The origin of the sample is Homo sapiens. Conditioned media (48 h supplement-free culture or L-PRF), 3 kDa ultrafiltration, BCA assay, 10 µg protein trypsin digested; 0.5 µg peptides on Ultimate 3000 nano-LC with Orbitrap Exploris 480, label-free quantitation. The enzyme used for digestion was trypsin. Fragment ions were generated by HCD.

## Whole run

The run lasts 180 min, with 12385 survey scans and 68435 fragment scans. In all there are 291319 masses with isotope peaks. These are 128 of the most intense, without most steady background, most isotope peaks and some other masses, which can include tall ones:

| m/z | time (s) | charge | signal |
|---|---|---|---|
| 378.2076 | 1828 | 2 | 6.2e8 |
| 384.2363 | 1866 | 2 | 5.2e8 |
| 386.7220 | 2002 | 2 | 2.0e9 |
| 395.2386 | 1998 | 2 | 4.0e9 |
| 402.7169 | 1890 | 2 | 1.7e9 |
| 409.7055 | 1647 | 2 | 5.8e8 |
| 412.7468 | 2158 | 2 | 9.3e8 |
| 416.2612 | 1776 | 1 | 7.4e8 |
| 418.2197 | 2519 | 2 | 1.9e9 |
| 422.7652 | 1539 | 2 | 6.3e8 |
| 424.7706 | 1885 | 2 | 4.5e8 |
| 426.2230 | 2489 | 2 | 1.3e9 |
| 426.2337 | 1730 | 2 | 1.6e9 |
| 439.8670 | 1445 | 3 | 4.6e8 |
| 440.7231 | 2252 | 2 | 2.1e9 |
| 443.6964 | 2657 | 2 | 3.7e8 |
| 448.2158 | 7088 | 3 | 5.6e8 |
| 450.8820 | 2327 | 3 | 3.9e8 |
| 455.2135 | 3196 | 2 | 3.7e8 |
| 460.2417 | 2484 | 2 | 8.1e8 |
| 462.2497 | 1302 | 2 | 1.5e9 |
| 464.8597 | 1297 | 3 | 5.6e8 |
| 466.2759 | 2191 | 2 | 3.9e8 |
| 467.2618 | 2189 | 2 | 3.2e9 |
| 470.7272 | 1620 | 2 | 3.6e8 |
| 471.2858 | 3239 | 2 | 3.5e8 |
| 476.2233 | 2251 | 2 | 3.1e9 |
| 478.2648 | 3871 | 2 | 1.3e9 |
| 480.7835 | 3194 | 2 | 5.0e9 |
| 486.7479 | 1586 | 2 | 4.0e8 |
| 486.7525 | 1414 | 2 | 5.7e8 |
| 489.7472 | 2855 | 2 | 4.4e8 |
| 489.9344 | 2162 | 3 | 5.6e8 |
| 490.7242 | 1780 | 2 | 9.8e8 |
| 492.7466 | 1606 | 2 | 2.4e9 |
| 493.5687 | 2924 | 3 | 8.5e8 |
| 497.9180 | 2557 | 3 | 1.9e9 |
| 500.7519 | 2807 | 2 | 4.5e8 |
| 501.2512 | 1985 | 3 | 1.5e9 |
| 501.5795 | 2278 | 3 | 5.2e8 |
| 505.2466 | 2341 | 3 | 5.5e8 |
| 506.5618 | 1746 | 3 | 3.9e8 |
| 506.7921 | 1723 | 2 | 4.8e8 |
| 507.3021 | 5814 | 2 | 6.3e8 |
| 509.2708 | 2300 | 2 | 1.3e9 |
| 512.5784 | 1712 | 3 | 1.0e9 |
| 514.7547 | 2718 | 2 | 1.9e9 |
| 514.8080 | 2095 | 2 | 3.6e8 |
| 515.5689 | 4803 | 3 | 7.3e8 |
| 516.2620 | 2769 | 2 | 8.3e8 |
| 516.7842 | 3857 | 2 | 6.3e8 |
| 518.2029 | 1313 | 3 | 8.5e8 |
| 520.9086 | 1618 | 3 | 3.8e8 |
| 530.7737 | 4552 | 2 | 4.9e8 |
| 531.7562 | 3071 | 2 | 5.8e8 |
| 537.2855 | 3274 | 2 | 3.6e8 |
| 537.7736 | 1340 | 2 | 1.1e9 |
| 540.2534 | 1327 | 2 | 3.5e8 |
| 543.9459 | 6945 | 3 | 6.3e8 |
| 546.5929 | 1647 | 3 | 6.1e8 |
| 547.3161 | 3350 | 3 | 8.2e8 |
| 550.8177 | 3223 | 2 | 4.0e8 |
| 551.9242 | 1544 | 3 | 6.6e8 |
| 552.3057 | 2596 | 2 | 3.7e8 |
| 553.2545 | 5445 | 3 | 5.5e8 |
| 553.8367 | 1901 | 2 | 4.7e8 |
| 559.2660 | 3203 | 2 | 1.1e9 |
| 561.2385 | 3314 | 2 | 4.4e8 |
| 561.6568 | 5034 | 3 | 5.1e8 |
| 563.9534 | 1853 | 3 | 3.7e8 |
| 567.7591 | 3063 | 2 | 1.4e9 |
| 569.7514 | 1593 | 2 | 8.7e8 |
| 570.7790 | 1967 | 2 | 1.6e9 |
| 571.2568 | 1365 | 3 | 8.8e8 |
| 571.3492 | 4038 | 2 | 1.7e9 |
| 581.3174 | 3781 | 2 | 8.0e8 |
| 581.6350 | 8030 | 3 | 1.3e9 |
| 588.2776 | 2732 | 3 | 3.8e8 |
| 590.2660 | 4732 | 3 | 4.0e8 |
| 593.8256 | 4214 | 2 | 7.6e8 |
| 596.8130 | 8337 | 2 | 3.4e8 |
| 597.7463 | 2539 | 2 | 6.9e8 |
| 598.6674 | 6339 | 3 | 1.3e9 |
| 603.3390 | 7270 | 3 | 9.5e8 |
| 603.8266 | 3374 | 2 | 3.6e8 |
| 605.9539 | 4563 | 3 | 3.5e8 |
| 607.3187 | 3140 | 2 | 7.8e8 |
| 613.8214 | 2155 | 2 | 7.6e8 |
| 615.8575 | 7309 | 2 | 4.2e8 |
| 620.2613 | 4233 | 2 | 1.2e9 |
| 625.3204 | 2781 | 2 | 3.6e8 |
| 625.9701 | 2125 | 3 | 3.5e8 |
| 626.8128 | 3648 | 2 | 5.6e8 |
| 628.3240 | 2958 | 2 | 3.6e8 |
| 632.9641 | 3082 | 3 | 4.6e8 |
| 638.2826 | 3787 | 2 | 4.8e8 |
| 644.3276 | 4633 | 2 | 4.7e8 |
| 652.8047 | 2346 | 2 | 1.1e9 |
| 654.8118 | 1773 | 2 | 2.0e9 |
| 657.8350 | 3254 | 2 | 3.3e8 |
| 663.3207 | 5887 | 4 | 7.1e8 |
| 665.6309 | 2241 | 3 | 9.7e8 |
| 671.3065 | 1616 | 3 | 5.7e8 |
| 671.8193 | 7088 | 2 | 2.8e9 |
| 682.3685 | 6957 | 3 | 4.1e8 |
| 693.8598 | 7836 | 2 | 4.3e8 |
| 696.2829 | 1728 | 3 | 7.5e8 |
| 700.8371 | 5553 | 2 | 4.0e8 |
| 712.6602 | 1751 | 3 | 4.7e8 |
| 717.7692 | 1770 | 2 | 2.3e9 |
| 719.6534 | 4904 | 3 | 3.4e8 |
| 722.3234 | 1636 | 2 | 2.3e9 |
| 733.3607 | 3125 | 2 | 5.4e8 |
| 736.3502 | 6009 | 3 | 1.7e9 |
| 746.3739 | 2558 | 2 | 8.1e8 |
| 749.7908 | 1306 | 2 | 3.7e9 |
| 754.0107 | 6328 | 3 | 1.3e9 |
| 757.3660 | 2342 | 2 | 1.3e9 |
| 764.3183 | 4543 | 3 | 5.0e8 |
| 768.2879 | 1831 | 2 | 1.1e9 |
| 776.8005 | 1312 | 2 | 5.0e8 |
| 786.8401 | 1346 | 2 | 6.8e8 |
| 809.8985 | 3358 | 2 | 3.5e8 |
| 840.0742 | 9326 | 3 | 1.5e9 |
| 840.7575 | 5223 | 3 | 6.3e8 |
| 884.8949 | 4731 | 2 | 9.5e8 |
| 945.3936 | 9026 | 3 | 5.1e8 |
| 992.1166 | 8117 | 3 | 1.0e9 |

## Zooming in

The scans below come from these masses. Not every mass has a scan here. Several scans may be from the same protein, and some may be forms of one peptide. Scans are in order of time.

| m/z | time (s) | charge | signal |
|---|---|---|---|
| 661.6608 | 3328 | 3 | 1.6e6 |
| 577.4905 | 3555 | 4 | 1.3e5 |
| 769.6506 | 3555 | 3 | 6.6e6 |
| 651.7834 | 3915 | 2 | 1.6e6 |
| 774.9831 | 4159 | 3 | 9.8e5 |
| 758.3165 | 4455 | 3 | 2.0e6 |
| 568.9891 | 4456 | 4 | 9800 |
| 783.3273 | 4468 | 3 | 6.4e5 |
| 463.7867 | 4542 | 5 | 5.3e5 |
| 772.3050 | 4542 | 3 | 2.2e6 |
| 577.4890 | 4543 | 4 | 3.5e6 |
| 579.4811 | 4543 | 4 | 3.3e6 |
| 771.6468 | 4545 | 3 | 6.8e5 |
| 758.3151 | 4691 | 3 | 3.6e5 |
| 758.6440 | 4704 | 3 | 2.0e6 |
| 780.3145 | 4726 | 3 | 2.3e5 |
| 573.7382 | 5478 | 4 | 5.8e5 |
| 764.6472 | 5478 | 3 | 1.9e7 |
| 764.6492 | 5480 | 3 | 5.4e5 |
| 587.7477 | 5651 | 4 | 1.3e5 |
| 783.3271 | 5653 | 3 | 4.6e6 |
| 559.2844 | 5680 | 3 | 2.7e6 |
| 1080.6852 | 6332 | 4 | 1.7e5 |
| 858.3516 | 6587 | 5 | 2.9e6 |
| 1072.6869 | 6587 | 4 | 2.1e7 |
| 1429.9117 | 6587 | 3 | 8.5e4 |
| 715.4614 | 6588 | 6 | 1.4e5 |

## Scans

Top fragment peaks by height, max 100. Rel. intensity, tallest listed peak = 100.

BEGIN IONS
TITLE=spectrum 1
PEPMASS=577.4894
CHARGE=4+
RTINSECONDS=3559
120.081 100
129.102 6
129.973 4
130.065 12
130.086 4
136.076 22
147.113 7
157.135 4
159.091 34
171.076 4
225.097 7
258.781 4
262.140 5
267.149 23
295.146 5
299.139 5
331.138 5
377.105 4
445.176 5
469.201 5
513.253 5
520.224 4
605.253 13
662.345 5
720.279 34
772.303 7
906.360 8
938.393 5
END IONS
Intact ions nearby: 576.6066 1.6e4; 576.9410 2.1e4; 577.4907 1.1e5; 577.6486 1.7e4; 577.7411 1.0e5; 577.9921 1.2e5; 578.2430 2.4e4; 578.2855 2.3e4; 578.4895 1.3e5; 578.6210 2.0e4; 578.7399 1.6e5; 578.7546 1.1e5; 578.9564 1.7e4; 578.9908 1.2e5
ID: FFTSHNGM[+15.9949]QFSTWDNDNDK
Estimated probability: 90%
From: Fibrinogen gamma chain (FGG, P02679)
Annotated peaks: 147.113: y1+, 262.140: y2+, 605.253: y5+, 720.279: y6+, 906.360: y7+, 295.146: b2+, 938.393: b8+, 129.102: y1-H2O+, 130.086: y1-NH3+, 445.176: y7-NH3++, 267.149: a2+, 225.097: int(SH), 120.081: imm(F), 159.091: imm(W)

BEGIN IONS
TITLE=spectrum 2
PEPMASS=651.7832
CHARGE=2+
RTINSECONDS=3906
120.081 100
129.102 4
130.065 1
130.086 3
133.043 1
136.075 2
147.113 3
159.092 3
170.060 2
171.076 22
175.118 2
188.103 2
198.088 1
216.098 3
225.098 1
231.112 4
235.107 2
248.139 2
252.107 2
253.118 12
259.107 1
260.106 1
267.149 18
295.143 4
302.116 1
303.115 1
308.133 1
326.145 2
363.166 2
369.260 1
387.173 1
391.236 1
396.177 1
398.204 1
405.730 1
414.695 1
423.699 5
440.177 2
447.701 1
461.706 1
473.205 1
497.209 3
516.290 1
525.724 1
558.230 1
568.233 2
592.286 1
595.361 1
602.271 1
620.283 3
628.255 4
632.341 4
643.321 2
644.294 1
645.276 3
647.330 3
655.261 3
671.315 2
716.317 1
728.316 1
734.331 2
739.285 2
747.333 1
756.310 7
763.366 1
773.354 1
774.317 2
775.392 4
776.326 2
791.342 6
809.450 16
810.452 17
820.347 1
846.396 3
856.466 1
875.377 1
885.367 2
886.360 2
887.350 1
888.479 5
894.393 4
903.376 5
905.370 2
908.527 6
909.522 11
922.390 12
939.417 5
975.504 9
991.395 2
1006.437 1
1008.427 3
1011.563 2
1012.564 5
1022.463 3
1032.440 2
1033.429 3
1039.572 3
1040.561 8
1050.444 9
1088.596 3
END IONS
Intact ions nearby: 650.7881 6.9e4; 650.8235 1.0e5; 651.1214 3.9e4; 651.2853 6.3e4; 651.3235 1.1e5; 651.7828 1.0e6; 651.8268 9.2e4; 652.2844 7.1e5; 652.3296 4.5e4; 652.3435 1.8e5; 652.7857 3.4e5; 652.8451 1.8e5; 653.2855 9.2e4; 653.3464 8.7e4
ID: FFTSHNGMQFS
Estimated probability: 99%
From: Fibrinogen gamma chain (FGG, P02679)
Annotated peaks: 253.118: y2+, 820.347: y7+, 1008.427: y9+, 295.143: b2+, 620.283: b5+, 734.331: b6+, 791.342: b7+, 396.177: b7++, 922.390: b8+, 461.706: b8++, 1050.444: b9+, 525.724: b9++, 235.107: y2-H2O+, 363.166: y3-H2O+, 991.395: y9-NH3+, 602.271: b5-H2O+, 716.317: b6-H2O+, 774.317: b7-NH3+, 387.173: b7-H2O++, 905.370: b8-NH3+, 1032.440: b9-H2O+, 1033.429: b9-NH3+, 267.149: a2+, 592.286: a5+, 894.393: a8+, 225.098: int(SH), 252.107: int(HN), 260.106: int(MQ), 308.133: int(TSH-H2O), 326.145: int(TSH), 120.081: imm(F)

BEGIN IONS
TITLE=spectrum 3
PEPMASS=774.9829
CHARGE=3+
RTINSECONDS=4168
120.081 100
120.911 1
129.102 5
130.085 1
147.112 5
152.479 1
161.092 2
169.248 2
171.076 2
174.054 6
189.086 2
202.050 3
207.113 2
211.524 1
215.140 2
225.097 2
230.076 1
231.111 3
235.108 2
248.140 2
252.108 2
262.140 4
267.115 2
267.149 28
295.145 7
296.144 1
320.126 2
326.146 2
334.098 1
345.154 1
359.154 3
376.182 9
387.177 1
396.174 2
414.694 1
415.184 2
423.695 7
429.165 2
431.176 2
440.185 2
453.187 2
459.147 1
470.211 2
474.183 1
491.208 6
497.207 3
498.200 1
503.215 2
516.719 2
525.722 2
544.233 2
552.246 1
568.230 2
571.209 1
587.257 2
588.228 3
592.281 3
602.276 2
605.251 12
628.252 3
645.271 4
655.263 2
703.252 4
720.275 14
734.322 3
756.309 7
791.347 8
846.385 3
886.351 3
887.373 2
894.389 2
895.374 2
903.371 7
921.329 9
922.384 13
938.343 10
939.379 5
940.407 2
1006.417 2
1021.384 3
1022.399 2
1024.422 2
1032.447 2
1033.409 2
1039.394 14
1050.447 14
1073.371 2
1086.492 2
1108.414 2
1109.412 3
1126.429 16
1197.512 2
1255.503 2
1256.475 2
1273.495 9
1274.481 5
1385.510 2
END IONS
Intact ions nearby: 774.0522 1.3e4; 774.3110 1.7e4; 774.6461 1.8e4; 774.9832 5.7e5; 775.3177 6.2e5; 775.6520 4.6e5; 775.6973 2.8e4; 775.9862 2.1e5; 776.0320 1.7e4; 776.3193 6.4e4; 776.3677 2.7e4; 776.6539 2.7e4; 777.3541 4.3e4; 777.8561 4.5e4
Against scan 1, this peptide measures about 16.00 Da heavier. Recurring here: scan 1's b2+, y1+, y2+, y5+ and y6+.
ID: FFTSHNGMQFSTW[+31.9898]DNDNDK
Estimated probability: 90%
From: Fibrinogen gamma chain (FGG, P02679)
Annotated peaks: 147.112: y1+, 262.140: y2+, 376.182: y3+, 491.208: y4+, 605.251: y5+, 720.275: y6+, 938.343: y7+, 1039.394: y8+, 1126.429: y9+, 1273.495: y10+, 295.145: b2+, 734.322: b6+, 791.347: b7+, 396.174: b7++, 922.384: b8+, 1050.447: b9+, 525.722: b9++, 1197.512: b10+, 129.102: y1-H2O+, 130.085: y1-NH3+, 359.154: y3-NH3+, 474.183: y4-NH3+, 588.228: y5-NH3+, 703.252: y6-NH3+, 921.329: y7-NH3+, 1021.384: y8-H2O+, 1108.414: y9-H2O+, 1109.412: y9-NH3+, 1255.503: y10-H2O+, 1256.475: y10-NH3+, 628.252: y10-H2O++, 602.276: b5-H2O+, 387.177: b7-H2O++, 453.187: b8-NH3++, 1032.447: b9-H2O+, 1033.409: b9-NH3+, 516.719: b9-H2O++, 1022.399: b17-H2O++, 267.149: a2+, 894.389: a8+, 161.092: int(TS-CO), 171.076: int(TS-H2O), 189.086: int(TS), 207.113: int(FS-CO), 225.097: int(SH), 230.076: int(DN), 235.108: int(FS), 252.108: int(HN), 320.126: int(TW[+31.9898]), 326.146: int(TSH), 440.185: int(TSHN), 459.147: int(DNDN), 120.081: imm(F)

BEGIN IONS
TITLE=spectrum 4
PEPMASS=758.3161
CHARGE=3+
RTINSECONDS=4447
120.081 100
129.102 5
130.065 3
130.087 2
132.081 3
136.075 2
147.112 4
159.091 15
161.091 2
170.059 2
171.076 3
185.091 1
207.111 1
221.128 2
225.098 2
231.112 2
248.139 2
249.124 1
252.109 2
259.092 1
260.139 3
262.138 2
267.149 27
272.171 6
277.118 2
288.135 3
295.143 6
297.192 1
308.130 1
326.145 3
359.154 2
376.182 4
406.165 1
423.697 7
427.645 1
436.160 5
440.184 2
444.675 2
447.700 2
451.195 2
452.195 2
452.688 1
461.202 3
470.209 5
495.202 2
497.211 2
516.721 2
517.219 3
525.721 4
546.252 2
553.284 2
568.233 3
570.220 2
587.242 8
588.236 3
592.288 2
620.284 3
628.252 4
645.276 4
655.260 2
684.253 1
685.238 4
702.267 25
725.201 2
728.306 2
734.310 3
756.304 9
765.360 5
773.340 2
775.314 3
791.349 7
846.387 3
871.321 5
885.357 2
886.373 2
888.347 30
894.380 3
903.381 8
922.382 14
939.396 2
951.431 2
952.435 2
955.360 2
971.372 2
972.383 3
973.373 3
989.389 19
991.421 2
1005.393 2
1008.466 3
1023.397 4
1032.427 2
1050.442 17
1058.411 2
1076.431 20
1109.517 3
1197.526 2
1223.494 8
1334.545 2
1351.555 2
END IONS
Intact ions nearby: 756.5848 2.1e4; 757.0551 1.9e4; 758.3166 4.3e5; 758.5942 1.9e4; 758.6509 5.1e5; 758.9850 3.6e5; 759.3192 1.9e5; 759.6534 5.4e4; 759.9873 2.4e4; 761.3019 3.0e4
Against scan 1, this peptide measures about 34.00 Da lighter. Shared peaks include that scan's b2+, y1+ and y2+.
ID: FFTSHNGMQFSTWDND[-18.0106]NDK
Estimated probability: 85%
From: Fibrinogen gamma chain (FGG, P02679)
Annotated peaks: 147.112: y1+, 262.138: y2+, 376.182: y3+, 587.242: y5+, 702.267: y6+, 888.347: y7+, 444.675: y7++, 989.389: y8+, 495.202: y8++, 1076.431: y9+, 1223.494: y10+, 1351.555: y11+, 939.396: y16++, 295.143: b2+, 620.284: b5+, 791.349: b7+, 922.382: b8+, 1050.442: b9+, 525.721: b9++, 1197.526: b10+, 129.102: y1-H2O+, 130.087: y1-NH3+, 359.154: y3-NH3+, 570.220: y5-NH3+, 684.253: y6-H2O+, 685.238: y6-NH3+, 871.321: y7-NH3+, 436.160: y7-NH3++, 971.372: y8-H2O+, 972.383: y8-NH3+, 1058.411: y9-H2O+, 1334.545: y11-NH3+, 773.340: b7-H2O+, 452.688: b8-H2O++, 1032.427: b9-H2O+, 516.721: b9-H2O++, 517.219: b9-NH3++, 267.149: a2+, 592.288: a5+, 221.128: int(FT-CO), 225.098: int(SH), 231.112: int(FT-H2O), 249.124: int(FT), 252.109: int(HN), 260.139: int(TW-CO), 288.135: int(TW), 326.145: int(TSH), 120.081: imm(F), 159.091: imm(W)

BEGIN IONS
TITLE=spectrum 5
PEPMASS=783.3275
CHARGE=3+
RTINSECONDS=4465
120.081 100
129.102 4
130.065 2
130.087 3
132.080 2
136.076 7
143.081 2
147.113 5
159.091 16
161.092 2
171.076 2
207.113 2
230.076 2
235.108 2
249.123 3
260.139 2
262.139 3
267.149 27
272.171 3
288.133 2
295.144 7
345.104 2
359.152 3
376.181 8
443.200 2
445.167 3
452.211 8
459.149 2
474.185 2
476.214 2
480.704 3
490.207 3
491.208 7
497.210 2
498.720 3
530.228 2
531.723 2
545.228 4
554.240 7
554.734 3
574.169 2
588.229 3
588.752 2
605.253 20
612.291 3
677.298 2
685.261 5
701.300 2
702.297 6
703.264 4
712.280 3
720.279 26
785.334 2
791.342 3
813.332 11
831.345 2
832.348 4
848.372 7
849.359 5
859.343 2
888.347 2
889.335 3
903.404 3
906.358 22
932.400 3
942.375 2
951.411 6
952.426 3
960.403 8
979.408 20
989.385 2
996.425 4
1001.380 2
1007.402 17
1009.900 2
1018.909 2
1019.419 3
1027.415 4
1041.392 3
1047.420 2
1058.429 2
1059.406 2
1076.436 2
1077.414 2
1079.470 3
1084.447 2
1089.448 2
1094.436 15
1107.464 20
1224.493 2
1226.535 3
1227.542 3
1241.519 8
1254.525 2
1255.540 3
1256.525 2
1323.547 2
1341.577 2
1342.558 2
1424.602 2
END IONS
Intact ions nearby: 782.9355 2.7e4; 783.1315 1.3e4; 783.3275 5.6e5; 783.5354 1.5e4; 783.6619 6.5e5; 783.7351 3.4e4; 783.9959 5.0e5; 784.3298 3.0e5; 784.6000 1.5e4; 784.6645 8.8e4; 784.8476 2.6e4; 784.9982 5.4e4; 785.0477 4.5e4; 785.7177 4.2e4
Relative to scan 3, the neutral mass is about 25.03 Da heavier. Shared peaks include scan 3's b2+, y1+, y2+, y3+, y4+, y5+ and y6+.
ID: FFTSH[+57.0215]NGMQFSTWDNDNDK
Estimated probability: 70%
From: Fibrinogen gamma chain (FGG, P02679), if the peptide is right
Annotated peaks: 147.113: y1+, 262.139: y2+, 376.181: y3+, 491.208: y4+, 605.253: y5+, 720.279: y6+, 906.358: y7+, 1007.402: y8+, 1094.436: y9+, 1027.415: y17++, 295.144: b2+, 677.298: b5+, 791.342: b6+, 848.372: b7+, 979.408: b8+, 490.207: b8++, 1107.464: b9+, 554.240: b9++, 1254.525: b10+, 1341.577: b11+, 129.102: y1-H2O+, 130.087: y1-NH3+, 359.152: y3-NH3+, 474.185: y4-NH3+, 588.229: y5-NH3+, 888.347: y7-H2O+, 889.335: y7-NH3+, 445.167: y7-NH3++, 989.385: y8-H2O+, 1076.436: y9-H2O+, 1077.414: y9-NH3+, 1018.909: y17-NH3++, 831.345: b7-NH3+, 1089.448: b9-H2O+, 545.228: b9-H2O++, 1323.547: b11-H2O+, 1424.602: b12-H2O+, 267.149: a2+, 951.411: a8+, 1079.470: a9+, 1226.535: a10+, 207.113: int(FS-CO), 230.076: int(DN), 235.108: int(FS), 249.123: int(FT), 260.139: int(TW-CO), 288.133: int(TW), 345.104: int(DND), 459.149: int(DNDN), 497.210: int(TSH[+57.0215]N), 120.081: imm(F), 159.091: imm(W), 1227.542: a10+ M+1

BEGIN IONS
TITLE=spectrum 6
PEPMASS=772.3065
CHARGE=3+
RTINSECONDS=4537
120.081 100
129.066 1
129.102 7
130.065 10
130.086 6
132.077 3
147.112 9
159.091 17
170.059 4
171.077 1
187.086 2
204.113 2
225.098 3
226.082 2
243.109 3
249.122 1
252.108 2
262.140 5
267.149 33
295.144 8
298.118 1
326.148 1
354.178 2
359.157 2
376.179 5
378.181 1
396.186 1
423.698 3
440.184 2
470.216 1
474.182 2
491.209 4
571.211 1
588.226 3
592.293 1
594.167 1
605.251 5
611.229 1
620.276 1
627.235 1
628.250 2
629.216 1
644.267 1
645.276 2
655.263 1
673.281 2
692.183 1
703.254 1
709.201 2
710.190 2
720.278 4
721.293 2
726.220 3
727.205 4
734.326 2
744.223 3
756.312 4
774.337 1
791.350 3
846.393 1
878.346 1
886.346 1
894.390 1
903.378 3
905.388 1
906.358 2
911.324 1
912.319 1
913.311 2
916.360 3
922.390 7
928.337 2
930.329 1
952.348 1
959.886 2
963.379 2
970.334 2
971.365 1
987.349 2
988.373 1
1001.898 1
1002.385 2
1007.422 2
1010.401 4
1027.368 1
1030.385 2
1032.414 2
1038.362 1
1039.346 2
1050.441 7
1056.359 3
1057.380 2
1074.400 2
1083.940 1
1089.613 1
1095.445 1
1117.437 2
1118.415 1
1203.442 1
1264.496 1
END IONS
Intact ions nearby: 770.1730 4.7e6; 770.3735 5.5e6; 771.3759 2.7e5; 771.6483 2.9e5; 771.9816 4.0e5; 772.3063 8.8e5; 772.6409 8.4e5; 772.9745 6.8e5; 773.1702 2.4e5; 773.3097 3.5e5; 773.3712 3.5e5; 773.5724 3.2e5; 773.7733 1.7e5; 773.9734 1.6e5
Against scan 1, the neutral mass is about 7.97 Da heavier. Recurring here: that scan's b2+, y1+, y2+ and y5+.
ID: FFTSHNGMQFSTWDNDNDK plus an aluminium ion in place of three protons (+23.958 Da), site not determined
Estimated probability: 90%
From: Fibrinogen gamma chain (FGG, P02679)
Annotated peaks: 147.112: y1+, 262.140: y2+, 376.179: y3+, 491.209: y4+, 605.251: y5+, 744.223: y6+, 930.329: y7+, 1118.415: y9+, 295.144: b2+, 396.186: b3+, 620.276: b5+, 734.326: b6+, 791.350: b7+, 922.390: b8+, 1050.441: b9+, 129.102: y1-H2O+, 130.086: y1-NH3+, 359.157: y3-NH3+, 474.182: y4-NH3+, 588.226: y5-NH3+, 726.220: y6-H2O+, 727.205: y6-NH3+, 912.319: y7-H2O+, 1001.898: y17-H2O++, 1002.385: y17-NH3++, 378.181: b3-H2O+, 267.149: a2+, 894.390: a8+, 225.098: int(SH), 249.122: int(FT), 252.108: int(HN), 326.148: int(TSH), 120.081: imm(F), 159.091: imm(W)

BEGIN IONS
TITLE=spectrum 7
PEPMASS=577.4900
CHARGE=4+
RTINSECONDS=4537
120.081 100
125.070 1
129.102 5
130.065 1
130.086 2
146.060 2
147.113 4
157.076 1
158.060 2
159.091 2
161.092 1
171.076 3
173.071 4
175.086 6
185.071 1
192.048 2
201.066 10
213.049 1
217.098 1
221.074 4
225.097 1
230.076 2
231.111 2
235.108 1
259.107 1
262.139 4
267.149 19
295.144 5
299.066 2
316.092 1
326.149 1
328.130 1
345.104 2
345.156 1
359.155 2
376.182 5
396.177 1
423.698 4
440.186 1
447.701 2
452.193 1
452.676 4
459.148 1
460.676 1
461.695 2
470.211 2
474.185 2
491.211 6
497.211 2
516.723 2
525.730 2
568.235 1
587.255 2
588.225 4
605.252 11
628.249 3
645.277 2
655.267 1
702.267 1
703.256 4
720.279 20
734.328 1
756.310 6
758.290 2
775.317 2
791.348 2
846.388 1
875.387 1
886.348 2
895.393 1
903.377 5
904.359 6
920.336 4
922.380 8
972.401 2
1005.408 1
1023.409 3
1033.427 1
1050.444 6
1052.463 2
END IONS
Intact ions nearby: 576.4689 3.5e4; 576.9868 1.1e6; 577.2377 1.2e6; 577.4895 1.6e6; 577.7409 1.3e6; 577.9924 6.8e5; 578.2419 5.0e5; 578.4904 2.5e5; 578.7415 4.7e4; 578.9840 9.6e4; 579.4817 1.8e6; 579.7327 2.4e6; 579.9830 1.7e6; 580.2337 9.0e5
The same precursor as scan 1, but 16 min later. A modification may sit on another residue here, which would move the fragments between the two sites. Recurring here: scan 1's b2+, y1+, y2+, y5+ and y6+.
ID: FFTSHNGMQFSTW[+15.9949]DNDNDK
Estimated probability: 95%
Alternative assignments: FFTSHNGM[+15.9949]QFSTWDNDNDK (5%)
These differ only in where the modification sits.
From: Fibrinogen gamma chain (FGG, P02679)
Annotated peaks for the leading candidate: 147.113: y1+, 262.139: y2+, 376.182: y3+, 491.211: y4+, 605.252: y5+, 720.279: y6+, 1023.409: y8+, 295.144: b2+, 734.328: b6+, 791.348: b7+, 396.177: b7++, 922.380: b8+, 461.695: b8++, 1050.444: b9+, 525.730: b9++, 129.102: y1-H2O+, 130.086: y1-NH3+, 359.155: y3-NH3+, 474.185: y4-NH3+, 588.225: y5-NH3+, 702.267: y6-H2O+, 703.256: y6-NH3+, 452.676: y7-H2O++, 1033.427: b9-NH3+, 516.723: b9-H2O++, 267.149: a2+, 217.098: int(FS-H2O), 225.097: int(SH), 230.076: int(DN), 235.108: int(FS), 326.149: int(TSH), 345.104: int(DND), 440.186: int(TSHN), 459.148: int(DNDN), 120.081: imm(F), 159.091: imm(W)

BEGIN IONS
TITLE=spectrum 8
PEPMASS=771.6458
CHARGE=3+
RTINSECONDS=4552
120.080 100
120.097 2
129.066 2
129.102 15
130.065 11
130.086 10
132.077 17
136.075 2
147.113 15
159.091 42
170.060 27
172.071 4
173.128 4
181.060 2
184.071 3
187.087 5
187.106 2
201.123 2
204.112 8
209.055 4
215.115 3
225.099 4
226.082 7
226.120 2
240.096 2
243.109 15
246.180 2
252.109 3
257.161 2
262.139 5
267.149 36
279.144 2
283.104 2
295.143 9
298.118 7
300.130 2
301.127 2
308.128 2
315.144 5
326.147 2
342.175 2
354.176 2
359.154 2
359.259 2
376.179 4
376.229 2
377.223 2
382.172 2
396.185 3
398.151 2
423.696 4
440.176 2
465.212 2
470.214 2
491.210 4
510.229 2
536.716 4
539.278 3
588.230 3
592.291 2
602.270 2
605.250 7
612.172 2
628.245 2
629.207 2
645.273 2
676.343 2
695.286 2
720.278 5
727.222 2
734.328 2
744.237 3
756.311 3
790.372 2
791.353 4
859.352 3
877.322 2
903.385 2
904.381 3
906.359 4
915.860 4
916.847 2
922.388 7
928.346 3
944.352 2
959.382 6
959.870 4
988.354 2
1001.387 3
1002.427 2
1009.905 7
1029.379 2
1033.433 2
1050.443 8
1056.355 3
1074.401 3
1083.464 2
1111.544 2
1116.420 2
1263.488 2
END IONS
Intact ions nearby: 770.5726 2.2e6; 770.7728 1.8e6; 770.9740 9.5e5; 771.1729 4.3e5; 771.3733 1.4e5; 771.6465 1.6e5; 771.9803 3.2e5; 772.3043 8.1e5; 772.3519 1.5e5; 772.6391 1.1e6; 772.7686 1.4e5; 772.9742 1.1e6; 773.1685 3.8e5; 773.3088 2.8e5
Against scan 6, this peptide measures about 1.98 Da lighter. The peaks in common include that scan's b7+, b8+, b9+, y1+, y2+, y3+, y4+ and y5+. Shifted by that mass: that scan's y7+ to 928.346, y9+ to 1116.420.
ID: FFTSHNGMQFSTWDNDNDK, carrying a sodium ion in place of a proton (+21.982 Da) at an undetermined site
Estimated probability: 90%
From: Fibrinogen gamma chain (FGG, P02679)
Annotated peaks: 147.113: y1+, 262.139: y2+, 376.179: y3+, 491.210: y4+, 605.250: y5+, 928.346: y7+, 1029.379: y8+, 1116.420: y9+, 1263.488: y10+, 915.860: y15++, 959.382: y16++, 1009.905: y17++, 295.143: b2+, 396.185: b3+, 734.328: b6+, 791.353: b7+, 922.388: b8+, 1050.443: b9+, 129.102: y1-H2O+, 130.086: y1-NH3+, 359.154: y3-NH3+, 588.230: y5-NH3+, 1001.387: y17-NH3++, 465.212: b4-H2O+, 602.270: b5-H2O+, 904.381: b8-H2O+, 1033.433: b9-NH3+, 267.149: a2+, 172.071: int(NG), 225.099: int(SH), 252.109: int(HN), 326.147: int(TSH), 120.080: imm(F), 159.091: imm(W)

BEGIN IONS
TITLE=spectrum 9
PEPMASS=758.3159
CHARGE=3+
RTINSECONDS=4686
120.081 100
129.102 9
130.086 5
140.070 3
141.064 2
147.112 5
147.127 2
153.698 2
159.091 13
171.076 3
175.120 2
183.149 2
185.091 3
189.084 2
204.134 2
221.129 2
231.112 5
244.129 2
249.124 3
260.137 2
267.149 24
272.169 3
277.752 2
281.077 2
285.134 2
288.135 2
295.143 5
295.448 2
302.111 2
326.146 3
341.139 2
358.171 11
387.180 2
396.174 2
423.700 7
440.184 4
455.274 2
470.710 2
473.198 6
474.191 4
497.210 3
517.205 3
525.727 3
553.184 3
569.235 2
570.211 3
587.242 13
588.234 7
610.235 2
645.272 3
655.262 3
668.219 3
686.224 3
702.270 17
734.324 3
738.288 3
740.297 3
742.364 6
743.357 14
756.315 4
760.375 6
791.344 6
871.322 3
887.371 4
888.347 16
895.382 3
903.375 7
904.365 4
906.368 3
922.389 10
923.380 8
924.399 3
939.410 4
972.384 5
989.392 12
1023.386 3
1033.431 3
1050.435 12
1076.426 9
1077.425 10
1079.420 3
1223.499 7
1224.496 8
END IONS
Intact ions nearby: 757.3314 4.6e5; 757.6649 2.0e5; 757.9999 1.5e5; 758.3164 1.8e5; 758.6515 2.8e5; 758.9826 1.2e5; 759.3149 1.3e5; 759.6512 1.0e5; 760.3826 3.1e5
Same precursor as scan 4, but 4 min later. A modification may sit on another residue here, which would move the fragments between the two sites. Shared peaks include that scan's b9++, y1+, y5+, y6+, y7+, y8+, y9+ and y10+.
ID: FFTSHNGMQFSTWDNDND[-18.0106]K
Estimated probability: 85%
From: Fibrinogen gamma chain (FGG, P02679)
Annotated peaks: 147.112: y1+, 244.129: y2+, 358.171: y3+, 473.198: y4+, 587.242: y5+, 702.270: y6+, 888.347: y7+, 989.392: y8+, 1076.426: y9+, 1223.499: y10+, 295.143: b2+, 734.324: b6+, 791.344: b7+, 396.174: b7++, 922.389: b8+, 1050.435: b9+, 525.727: b9++, 129.102: y1-H2O+, 130.086: y1-NH3+, 171.076: y3-NH3++, 569.235: y5-H2O+, 570.211: y5-NH3+, 871.322: y7-NH3+, 904.365: b8-H2O+, 267.149: a2+, 221.129: int(FT-CO), 231.112: int(FT-H2O), 249.124: int(FT), 260.137: int(TW-CO), 288.135: int(TW), 302.111: int(WD), 326.146: int(TSH), 440.184: int(TSHN), 517.205: int(TWDN), 120.081: imm(F), 159.091: imm(W), 1077.425: y9+ M+1, 1224.496: y10+ M+1

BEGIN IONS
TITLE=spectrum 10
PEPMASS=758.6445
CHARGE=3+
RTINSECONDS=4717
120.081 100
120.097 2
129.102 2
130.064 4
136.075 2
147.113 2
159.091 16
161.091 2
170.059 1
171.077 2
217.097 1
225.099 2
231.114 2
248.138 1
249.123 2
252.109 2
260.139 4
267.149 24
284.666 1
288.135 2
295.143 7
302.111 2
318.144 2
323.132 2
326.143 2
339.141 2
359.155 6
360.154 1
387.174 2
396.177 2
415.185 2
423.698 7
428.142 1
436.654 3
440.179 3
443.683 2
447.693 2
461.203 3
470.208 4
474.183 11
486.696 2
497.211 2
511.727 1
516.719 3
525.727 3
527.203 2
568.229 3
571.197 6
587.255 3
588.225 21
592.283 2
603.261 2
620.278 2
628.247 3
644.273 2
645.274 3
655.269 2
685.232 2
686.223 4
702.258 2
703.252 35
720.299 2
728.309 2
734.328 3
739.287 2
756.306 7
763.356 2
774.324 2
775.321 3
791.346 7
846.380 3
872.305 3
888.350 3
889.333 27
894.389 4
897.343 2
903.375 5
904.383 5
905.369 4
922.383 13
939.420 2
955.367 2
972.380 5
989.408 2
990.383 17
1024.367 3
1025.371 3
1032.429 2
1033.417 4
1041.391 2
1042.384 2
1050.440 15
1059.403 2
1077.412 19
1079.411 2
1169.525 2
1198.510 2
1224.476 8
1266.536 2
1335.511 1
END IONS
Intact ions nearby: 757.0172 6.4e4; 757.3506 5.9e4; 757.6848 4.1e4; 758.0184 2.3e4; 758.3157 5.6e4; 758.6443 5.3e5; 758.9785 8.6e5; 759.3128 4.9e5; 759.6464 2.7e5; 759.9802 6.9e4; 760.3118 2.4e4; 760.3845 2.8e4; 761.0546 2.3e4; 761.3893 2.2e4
Relative to scan 4, the neutral mass is about 0.99 Da heavier. Recurring here: that scan's b2+, b5+, b7+, b8+, b9+, b9++ and y1+. Moved by the same mass: that scan's y5+ to 588.225, y6+ to 703.252, y7+ to 889.333, y8+ to 990.383, y9+ to 1077.412.
ID: FFTSHNGMQFSTWDNDN[-17.0265]DK
Estimated probability: 70%
From: Fibrinogen gamma chain (FGG, P02679), if the peptide is right
Annotated peaks: 147.113: y1+, 359.155: y3+, 474.183: y4+, 588.225: y5+, 703.252: y6+, 889.333: y7+, 990.383: y8+, 1077.412: y9+, 1224.476: y10+, 295.143: b2+, 620.278: b5+, 734.328: b6+, 791.346: b7+, 396.177: b7++, 922.383: b8+, 1050.440: b9+, 525.727: b9++, 129.102: y1-H2O+, 171.077: y3-H2O++, 571.197: y5-NH3+, 686.223: y6-NH3+, 872.305: y7-NH3+, 436.654: y7-NH3++, 972.380: y8-H2O+, 1059.403: y9-H2O+, 1335.511: y11-NH3+, 774.324: b7-NH3+, 387.174: b7-H2O++, 904.383: b8-H2O+, 905.369: b8-NH3+, 1032.429: b9-H2O+, 1033.417: b9-NH3+, 516.719: b9-H2O++, 1266.536: b11-H2O+, 267.149: a2+, 592.283: a5+, 763.356: a7+, 894.389: a8+, 225.099: int(SH), 231.114: int(FT-H2O), 249.123: int(FT), 252.109: int(HN), 260.139: int(TW-CO), 288.135: int(TW), 302.111: int(WD), 326.143: int(TSH), 339.141: int(SHN), 120.081: imm(F), 159.091: imm(W)

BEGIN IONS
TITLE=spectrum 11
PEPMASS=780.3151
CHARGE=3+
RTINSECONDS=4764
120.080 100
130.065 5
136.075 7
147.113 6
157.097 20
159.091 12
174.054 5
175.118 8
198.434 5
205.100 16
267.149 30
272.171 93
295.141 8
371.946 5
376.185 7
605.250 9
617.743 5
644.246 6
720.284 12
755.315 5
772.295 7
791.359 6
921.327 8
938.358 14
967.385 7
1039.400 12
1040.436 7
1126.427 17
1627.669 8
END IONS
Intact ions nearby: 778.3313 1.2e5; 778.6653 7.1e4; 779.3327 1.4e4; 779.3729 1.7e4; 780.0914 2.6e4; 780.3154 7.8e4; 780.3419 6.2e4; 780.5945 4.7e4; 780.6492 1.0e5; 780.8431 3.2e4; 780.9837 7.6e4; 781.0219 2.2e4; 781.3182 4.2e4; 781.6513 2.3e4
Relative to scan 3, the neutral mass is about 16.00 Da heavier. Shared peaks include that scan's b7+, y1+, y3+, y5+, y6+, y7+, y8+ and y9+.
ID: FFTSHNGM[+15.9949]QFSTW[+31.9898]DNDNDK
Estimated probability: 85%
From: Fibrinogen gamma chain (FGG, P02679)
Annotated peaks: 147.113: y1+, 376.185: y3+, 605.250: y5+, 720.284: y6+, 938.358: y7+, 1039.400: y8+, 1126.427: y9+, 295.141: b2+, 791.359: b7+, 921.327: y7-NH3+, 267.149: a2+, 120.080: imm(F), 159.091: imm(W)

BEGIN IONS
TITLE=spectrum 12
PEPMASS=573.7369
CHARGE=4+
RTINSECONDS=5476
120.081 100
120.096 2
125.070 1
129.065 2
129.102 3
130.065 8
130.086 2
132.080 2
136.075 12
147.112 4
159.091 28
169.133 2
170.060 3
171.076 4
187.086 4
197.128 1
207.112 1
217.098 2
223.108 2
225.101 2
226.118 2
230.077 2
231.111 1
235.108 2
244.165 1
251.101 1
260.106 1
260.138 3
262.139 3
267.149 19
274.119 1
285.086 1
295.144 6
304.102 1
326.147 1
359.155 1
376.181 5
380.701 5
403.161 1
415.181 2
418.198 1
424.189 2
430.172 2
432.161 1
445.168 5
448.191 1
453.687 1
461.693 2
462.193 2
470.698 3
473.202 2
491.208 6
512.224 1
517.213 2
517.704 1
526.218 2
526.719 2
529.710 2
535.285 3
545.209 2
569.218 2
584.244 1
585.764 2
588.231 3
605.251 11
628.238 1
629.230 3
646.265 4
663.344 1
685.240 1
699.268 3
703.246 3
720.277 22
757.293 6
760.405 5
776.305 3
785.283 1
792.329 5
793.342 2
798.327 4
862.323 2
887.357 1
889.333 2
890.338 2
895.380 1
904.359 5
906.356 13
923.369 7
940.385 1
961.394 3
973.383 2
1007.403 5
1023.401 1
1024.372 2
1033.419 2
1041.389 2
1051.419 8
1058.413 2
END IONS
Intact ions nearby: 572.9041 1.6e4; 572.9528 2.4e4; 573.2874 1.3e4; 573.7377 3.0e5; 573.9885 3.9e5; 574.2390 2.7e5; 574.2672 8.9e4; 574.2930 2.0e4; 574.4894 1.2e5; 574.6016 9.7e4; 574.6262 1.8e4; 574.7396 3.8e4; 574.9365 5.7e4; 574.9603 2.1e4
Compared with scan 1, this peptide measures about 15.01 Da lighter. Shared peaks include scan 1's b2+, y1+, y2+, y5+, y6+ and y7+. Shifted by that mass: scan 1's b8+ to 923.369.
ID: FFTSHN[+0.9840]GMQFSTWDNDNDK
Estimated probability: 90%
From: Fibrinogen gamma chain (FGG, P02679)
Annotated peaks: 147.112: y1+, 262.139: y2+, 376.181: y3+, 491.208: y4+, 605.251: y5+, 720.277: y6+, 906.356: y7+, 453.687: y7++, 1007.403: y8+, 295.144: b2+, 792.329: b7+, 923.369: b8+, 462.193: b8++, 1051.419: b9+, 526.218: b9++, 129.102: y1-H2O+, 130.086: y1-NH3+, 359.155: y3-NH3+, 473.202: y4-H2O+, 703.246: y6-NH3+, 889.333: y7-NH3+, 445.168: y7-NH3++, 1033.419: b9-H2O+, 517.213: b9-H2O++, 517.704: b9-NH3++, 267.149: a2+, 895.380: a8+, 207.112: int(FS-CO), 217.098: int(FS-H2O), 230.077: int(DN), 235.108: int(FS), 260.106: int(MQ), 326.147: int(TSH), 403.161: int(TWD), 120.081: imm(F), 159.091: imm(W), 526.719: b9++ M+1, 890.338: y7-NH3+ M+1

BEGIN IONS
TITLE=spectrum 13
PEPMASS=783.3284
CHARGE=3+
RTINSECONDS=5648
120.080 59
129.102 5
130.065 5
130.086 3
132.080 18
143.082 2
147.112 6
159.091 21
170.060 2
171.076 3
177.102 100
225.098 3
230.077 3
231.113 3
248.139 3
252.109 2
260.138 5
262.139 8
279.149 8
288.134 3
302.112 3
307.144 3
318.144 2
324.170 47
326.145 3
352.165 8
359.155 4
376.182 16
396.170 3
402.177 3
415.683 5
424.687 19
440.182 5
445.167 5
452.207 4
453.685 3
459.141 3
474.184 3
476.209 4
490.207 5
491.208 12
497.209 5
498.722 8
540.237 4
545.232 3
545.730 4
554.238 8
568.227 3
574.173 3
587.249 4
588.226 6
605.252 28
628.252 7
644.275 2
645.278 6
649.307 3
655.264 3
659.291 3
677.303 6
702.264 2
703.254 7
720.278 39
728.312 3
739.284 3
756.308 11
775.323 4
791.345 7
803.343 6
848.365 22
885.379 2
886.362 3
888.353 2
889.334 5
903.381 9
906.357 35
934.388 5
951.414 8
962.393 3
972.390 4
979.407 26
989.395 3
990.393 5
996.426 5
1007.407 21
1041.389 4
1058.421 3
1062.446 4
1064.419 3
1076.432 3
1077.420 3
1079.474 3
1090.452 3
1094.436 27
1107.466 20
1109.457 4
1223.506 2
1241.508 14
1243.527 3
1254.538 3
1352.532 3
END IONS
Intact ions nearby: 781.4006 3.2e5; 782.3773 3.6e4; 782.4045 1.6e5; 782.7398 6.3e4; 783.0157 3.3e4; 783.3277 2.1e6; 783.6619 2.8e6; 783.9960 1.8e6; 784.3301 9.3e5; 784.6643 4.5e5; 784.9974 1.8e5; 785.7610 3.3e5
Compared with scan 3, the neutral mass is about 25.04 Da heavier. Recurring here: scan 3's y1+, y2+, y3+, y4+, y5+ and y6+.
ID: [+57.0215]-FFTSHNGMQFSTWDNDNDK
Estimated probability: 70%
From: Fibrinogen gamma chain (FGG, P02679), if the peptide is right
Annotated peaks: 147.112: y1+, 262.139: y2+, 376.182: y3+, 491.208: y4+, 605.252: y5+, 720.278: y6+, 906.357: y7+, 453.685: y7++, 1007.407: y8+, 1094.436: y9+, 1241.508: y10+, 352.165: b2+, 677.303: b5+, 791.345: b6+, 848.365: b7+, 424.687: b7++, 979.407: b8+, 490.207: b8++, 1107.466: b9+, 554.238: b9++, 1254.538: b10+, 129.102: y1-H2O+, 130.086: y1-NH3+, 359.155: y3-NH3+, 474.184: y4-NH3+, 588.226: y5-NH3+, 702.264: y6-H2O+, 703.254: y6-NH3+, 888.353: y7-H2O+, 889.334: y7-NH3+, 445.167: y7-NH3++, 989.395: y8-H2O+, 1076.432: y9-H2O+, 1352.532: y11-NH3+, 659.291: b5-H2O+, 415.683: b7-H2O++, 545.232: b9-H2O++, 177.102: a1+, 324.170: a2+, 649.307: a5+, 951.414: a8+, 1079.474: a9+, 225.098: int(SH), 230.077: int(DN), 252.109: int(HN), 260.138: int(TW-CO), 288.134: int(TW), 302.112: int(WD), 326.145: int(TSH), 120.080: imm(F), 159.091: imm(W), 545.730: b9-H2O++ M+1

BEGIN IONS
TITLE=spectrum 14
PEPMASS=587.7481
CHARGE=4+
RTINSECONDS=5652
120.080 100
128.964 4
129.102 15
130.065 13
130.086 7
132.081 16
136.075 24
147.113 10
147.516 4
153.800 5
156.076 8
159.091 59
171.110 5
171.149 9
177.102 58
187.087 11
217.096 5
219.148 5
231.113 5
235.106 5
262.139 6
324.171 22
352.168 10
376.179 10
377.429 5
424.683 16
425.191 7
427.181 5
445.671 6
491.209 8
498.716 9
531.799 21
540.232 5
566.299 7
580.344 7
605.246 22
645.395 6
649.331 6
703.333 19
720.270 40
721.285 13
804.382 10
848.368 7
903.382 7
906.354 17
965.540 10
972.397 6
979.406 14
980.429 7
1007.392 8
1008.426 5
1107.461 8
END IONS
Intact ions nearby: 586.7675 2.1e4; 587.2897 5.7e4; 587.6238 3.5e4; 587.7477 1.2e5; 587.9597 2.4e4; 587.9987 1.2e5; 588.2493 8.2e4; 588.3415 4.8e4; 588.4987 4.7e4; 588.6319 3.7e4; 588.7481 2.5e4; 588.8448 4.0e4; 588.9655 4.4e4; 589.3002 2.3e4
Against scan 3, the neutral mass is about 25.04 Da heavier. Recurring here: that scan's y1+, y2+, y3+, y4+, y5+ and y6+.
ID: [+57.0215]-FFTSHNGMQFSTWDNDNDK
Estimated probability: 60%
Alternative assignments: FFTSH[+57.0215]NGMQFSTWDNDNDK (5%)
These differ only in where the modification sits.
From: Fibrinogen gamma chain (FGG, P02679), if the peptide is right
Annotated peaks for the leading candidate: 147.113: y1+, 262.139: y2+, 376.179: y3+, 491.209: y4+, 605.246: y5+, 720.270: y6+, 906.354: y7+, 1007.392: y8+, 352.168: b2+, 540.232: b4+, 848.368: b7+, 424.683: b7++, 979.406: b8+, 1107.461: b9+, 129.102: y1-H2O+, 130.086: y1-NH3+, 177.102: a1+, 324.171: a2+, 217.096: int(FS-H2O), 235.106: int(FS), 120.080: imm(F), 159.091: imm(W)

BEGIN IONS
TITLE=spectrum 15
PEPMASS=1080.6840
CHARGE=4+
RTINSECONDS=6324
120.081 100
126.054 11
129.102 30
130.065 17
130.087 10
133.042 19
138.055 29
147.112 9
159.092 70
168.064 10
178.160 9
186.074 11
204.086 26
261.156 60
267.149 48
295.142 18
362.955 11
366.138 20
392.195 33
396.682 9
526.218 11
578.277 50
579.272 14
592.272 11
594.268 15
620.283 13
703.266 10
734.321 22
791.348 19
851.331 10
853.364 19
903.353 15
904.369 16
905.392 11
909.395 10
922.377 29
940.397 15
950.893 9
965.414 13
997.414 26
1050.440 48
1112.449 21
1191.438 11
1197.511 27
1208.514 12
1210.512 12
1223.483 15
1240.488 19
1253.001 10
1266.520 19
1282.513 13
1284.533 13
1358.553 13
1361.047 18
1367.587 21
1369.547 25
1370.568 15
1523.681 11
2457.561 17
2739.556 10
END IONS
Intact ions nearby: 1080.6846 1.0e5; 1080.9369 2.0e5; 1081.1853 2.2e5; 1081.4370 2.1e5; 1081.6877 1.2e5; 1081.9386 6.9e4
Relative to scan 3, the neutral mass is about 1996.78 Da heavier. Recurring here: scan 3's b2+, b6+, b7+, b8+, b9+, b10+ and y1+.
ID: FFTSHNGMQFSTWDNDNDKFEGNC[+57.0215]AEQDGSGW[+31.9898]WMNK
Estimated probability: 80%
Alternative assignments: FFTSHNGMQFSTWDNDNDKFEGNC[+57.0215]AEQDGSGWW[+31.9898]MNK (5%)
These differ only in where the modification sits.
From: Fibrinogen gamma chain (FGG, P02679)
Annotated peaks for the leading candidate: 147.112: y1+, 261.156: y2+, 392.195: y3+, 578.277: y4+, 853.364: y6+, 940.397: y7+, 997.414: y8+, 1112.449: y9+, 1240.488: y10+, 1369.547: y11+, 295.142: b2+, 620.283: b5+, 734.321: b6+, 791.348: b7+, 922.377: b8+, 1050.440: b9+, 1197.511: b10+, 1284.533: b11+, 1210.512: b20++, 129.102: y1-H2O+, 130.087: y1-NH3+, 1223.483: y10-NH3+, 904.369: b8-H2O+, 1266.520: b11-H2O+, 1367.587: b12-H2O+, 267.149: a2+, 120.081: imm(F), 133.042: imm(C(cam)), 159.092: imm(W)

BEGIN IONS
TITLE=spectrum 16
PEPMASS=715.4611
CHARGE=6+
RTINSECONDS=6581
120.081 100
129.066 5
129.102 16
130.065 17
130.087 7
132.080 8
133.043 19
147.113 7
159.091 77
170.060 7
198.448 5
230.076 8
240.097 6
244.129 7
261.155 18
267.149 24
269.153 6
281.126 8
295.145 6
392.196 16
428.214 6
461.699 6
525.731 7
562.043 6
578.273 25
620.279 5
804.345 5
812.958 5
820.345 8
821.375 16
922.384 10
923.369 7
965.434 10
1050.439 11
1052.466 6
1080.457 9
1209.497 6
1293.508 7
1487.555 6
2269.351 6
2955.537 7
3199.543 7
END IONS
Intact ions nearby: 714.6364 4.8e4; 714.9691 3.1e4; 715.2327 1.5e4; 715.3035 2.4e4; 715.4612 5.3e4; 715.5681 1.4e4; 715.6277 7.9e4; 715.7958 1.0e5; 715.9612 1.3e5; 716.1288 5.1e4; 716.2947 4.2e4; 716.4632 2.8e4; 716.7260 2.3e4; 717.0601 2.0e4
Relative to scan 2, the neutral mass is about 2985.17 Da heavier. Shared peaks include that scan's b2+, b5+, b8+, b8++, b9+ and b9++.
ID: FFTSHNGMQFSTWDNDNDKFEGNC[+57.0215]AEQDGSGWWMNK
Estimated probability: 90%
From: Fibrinogen gamma chain (FGG, P02679)
Annotated peaks: 147.113: y1+, 261.155: y2+, 392.196: y3+, 578.273: y4+, 821.375: y6+, 965.434: y8+, 1080.457: y9+, 295.145: b2+, 620.279: b5+, 922.384: b8+, 461.699: b8++, 1050.439: b9+, 525.731: b9++, 129.102: y1-H2O+, 130.087: y1-NH3+, 244.129: y2-NH3+, 281.126: y4-NH3++, 804.345: y6-NH3+, 267.149: a2+, 230.076: int(DN), 120.081: imm(F), 133.043: imm(C(cam)), 159.091: imm(W)

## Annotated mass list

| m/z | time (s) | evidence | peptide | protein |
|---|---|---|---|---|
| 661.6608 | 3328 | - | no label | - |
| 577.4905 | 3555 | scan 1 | FFTSHNGM[+15.9949]QFSTWDNDNDK | FGG |
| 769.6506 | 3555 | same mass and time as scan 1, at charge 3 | FFTSHNGM[+15.9949]QFSTWDNDNDK | FGG |
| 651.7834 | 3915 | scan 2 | FFTSHNGMQFS | FGG |
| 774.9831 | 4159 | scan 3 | FFTSHNGMQFSTW[+31.9898]DNDNDK | FGG |
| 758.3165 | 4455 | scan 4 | FFTSHNGMQFSTWDND[-18.0106]NDK | FGG |
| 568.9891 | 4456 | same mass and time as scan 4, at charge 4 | FFTSHNGMQFSTWDND[-18.0106]NDK | FGG |
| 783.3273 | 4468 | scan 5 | FFTSH[+57.0215]NGMQFSTWDNDNDK (uncertain) | FGG, if the peptide is right |
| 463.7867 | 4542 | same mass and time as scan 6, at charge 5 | FFTSHNGMQFSTWDNDNDK, carrying an aluminium ion in place of three protons (+23.958 Da) at an undetermined site | FGG |
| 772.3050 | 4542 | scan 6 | FFTSHNGMQFSTWDNDNDK with an aluminium ion in place of three protons (+23.958 Da); the site is not settled | FGG |
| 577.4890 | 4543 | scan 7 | FFTSHNGMQFSTW[+15.9949]DNDNDK (site uncertain) | FGG |
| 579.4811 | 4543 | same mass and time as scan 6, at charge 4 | FFTSHNGMQFSTWDNDNDK plus an aluminium ion in place of three protons (+23.958 Da), site not determined | FGG |
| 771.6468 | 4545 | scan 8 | FFTSHNGMQFSTWDNDNDK plus a sodium ion in place of a proton (+21.982 Da), site not determined | FGG |
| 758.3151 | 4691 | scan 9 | FFTSHNGMQFSTWDNDND[-18.0106]K | FGG |
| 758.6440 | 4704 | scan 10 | FFTSHNGMQFSTWDNDN[-17.0265]DK (uncertain) | FGG, if the peptide is right |
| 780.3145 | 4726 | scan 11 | FFTSHNGM[+15.9949]QFSTW[+31.9898]DNDNDK | FGG |
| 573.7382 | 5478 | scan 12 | FFTSHN[+0.9840]GMQFSTWDNDNDK | FGG |
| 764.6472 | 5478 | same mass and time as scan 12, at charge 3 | FFTSHN[+0.9840]GMQFSTWDNDNDK | FGG |
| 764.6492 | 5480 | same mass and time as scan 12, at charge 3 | FFTSHN[+0.9840]GMQFSTWDNDNDK | FGG |
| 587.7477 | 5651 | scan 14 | [+57.0215]-FFTSHNGMQFSTWDNDNDK (uncertain) | FGG, if the peptide is right |
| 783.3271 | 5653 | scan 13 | [+57.0215]-FFTSHNGMQFSTWDNDNDK (uncertain) | FGG, if the peptide is right |
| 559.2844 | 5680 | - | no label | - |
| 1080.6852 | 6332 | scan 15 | FFTSHNGMQFSTWDNDNDKFEGNC[+57.0215]AEQDGSGW[+31.9898]WMNK (site uncertain) | FGG |
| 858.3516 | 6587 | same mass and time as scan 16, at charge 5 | FFTSHNGMQFSTWDNDNDKFEGNC[+57.0215]AEQDGSGWWMNK | FGG |
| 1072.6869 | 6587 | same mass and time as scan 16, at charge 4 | FFTSHNGMQFSTWDNDNDKFEGNC[+57.0215]AEQDGSGWWMNK | FGG |
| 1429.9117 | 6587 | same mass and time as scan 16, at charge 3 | FFTSHNGMQFSTWDNDNDKFEGNC[+57.0215]AEQDGSGWWMNK | FGG |
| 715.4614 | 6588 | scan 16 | FFTSHNGMQFSTWDNDNDKFEGNC[+57.0215]AEQDGSGWWMNK | FGG |

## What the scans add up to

- Scans 1, 2, 3, 4, 6, 7, 8, 9, 11, 12, 15 and 16: 3 peptides of Fibrinogen gamma chain (FGG, P02679). These scans cover residues 329-364 of its 453 residues. Scans 5, 10, 13 and 14 may belong here too.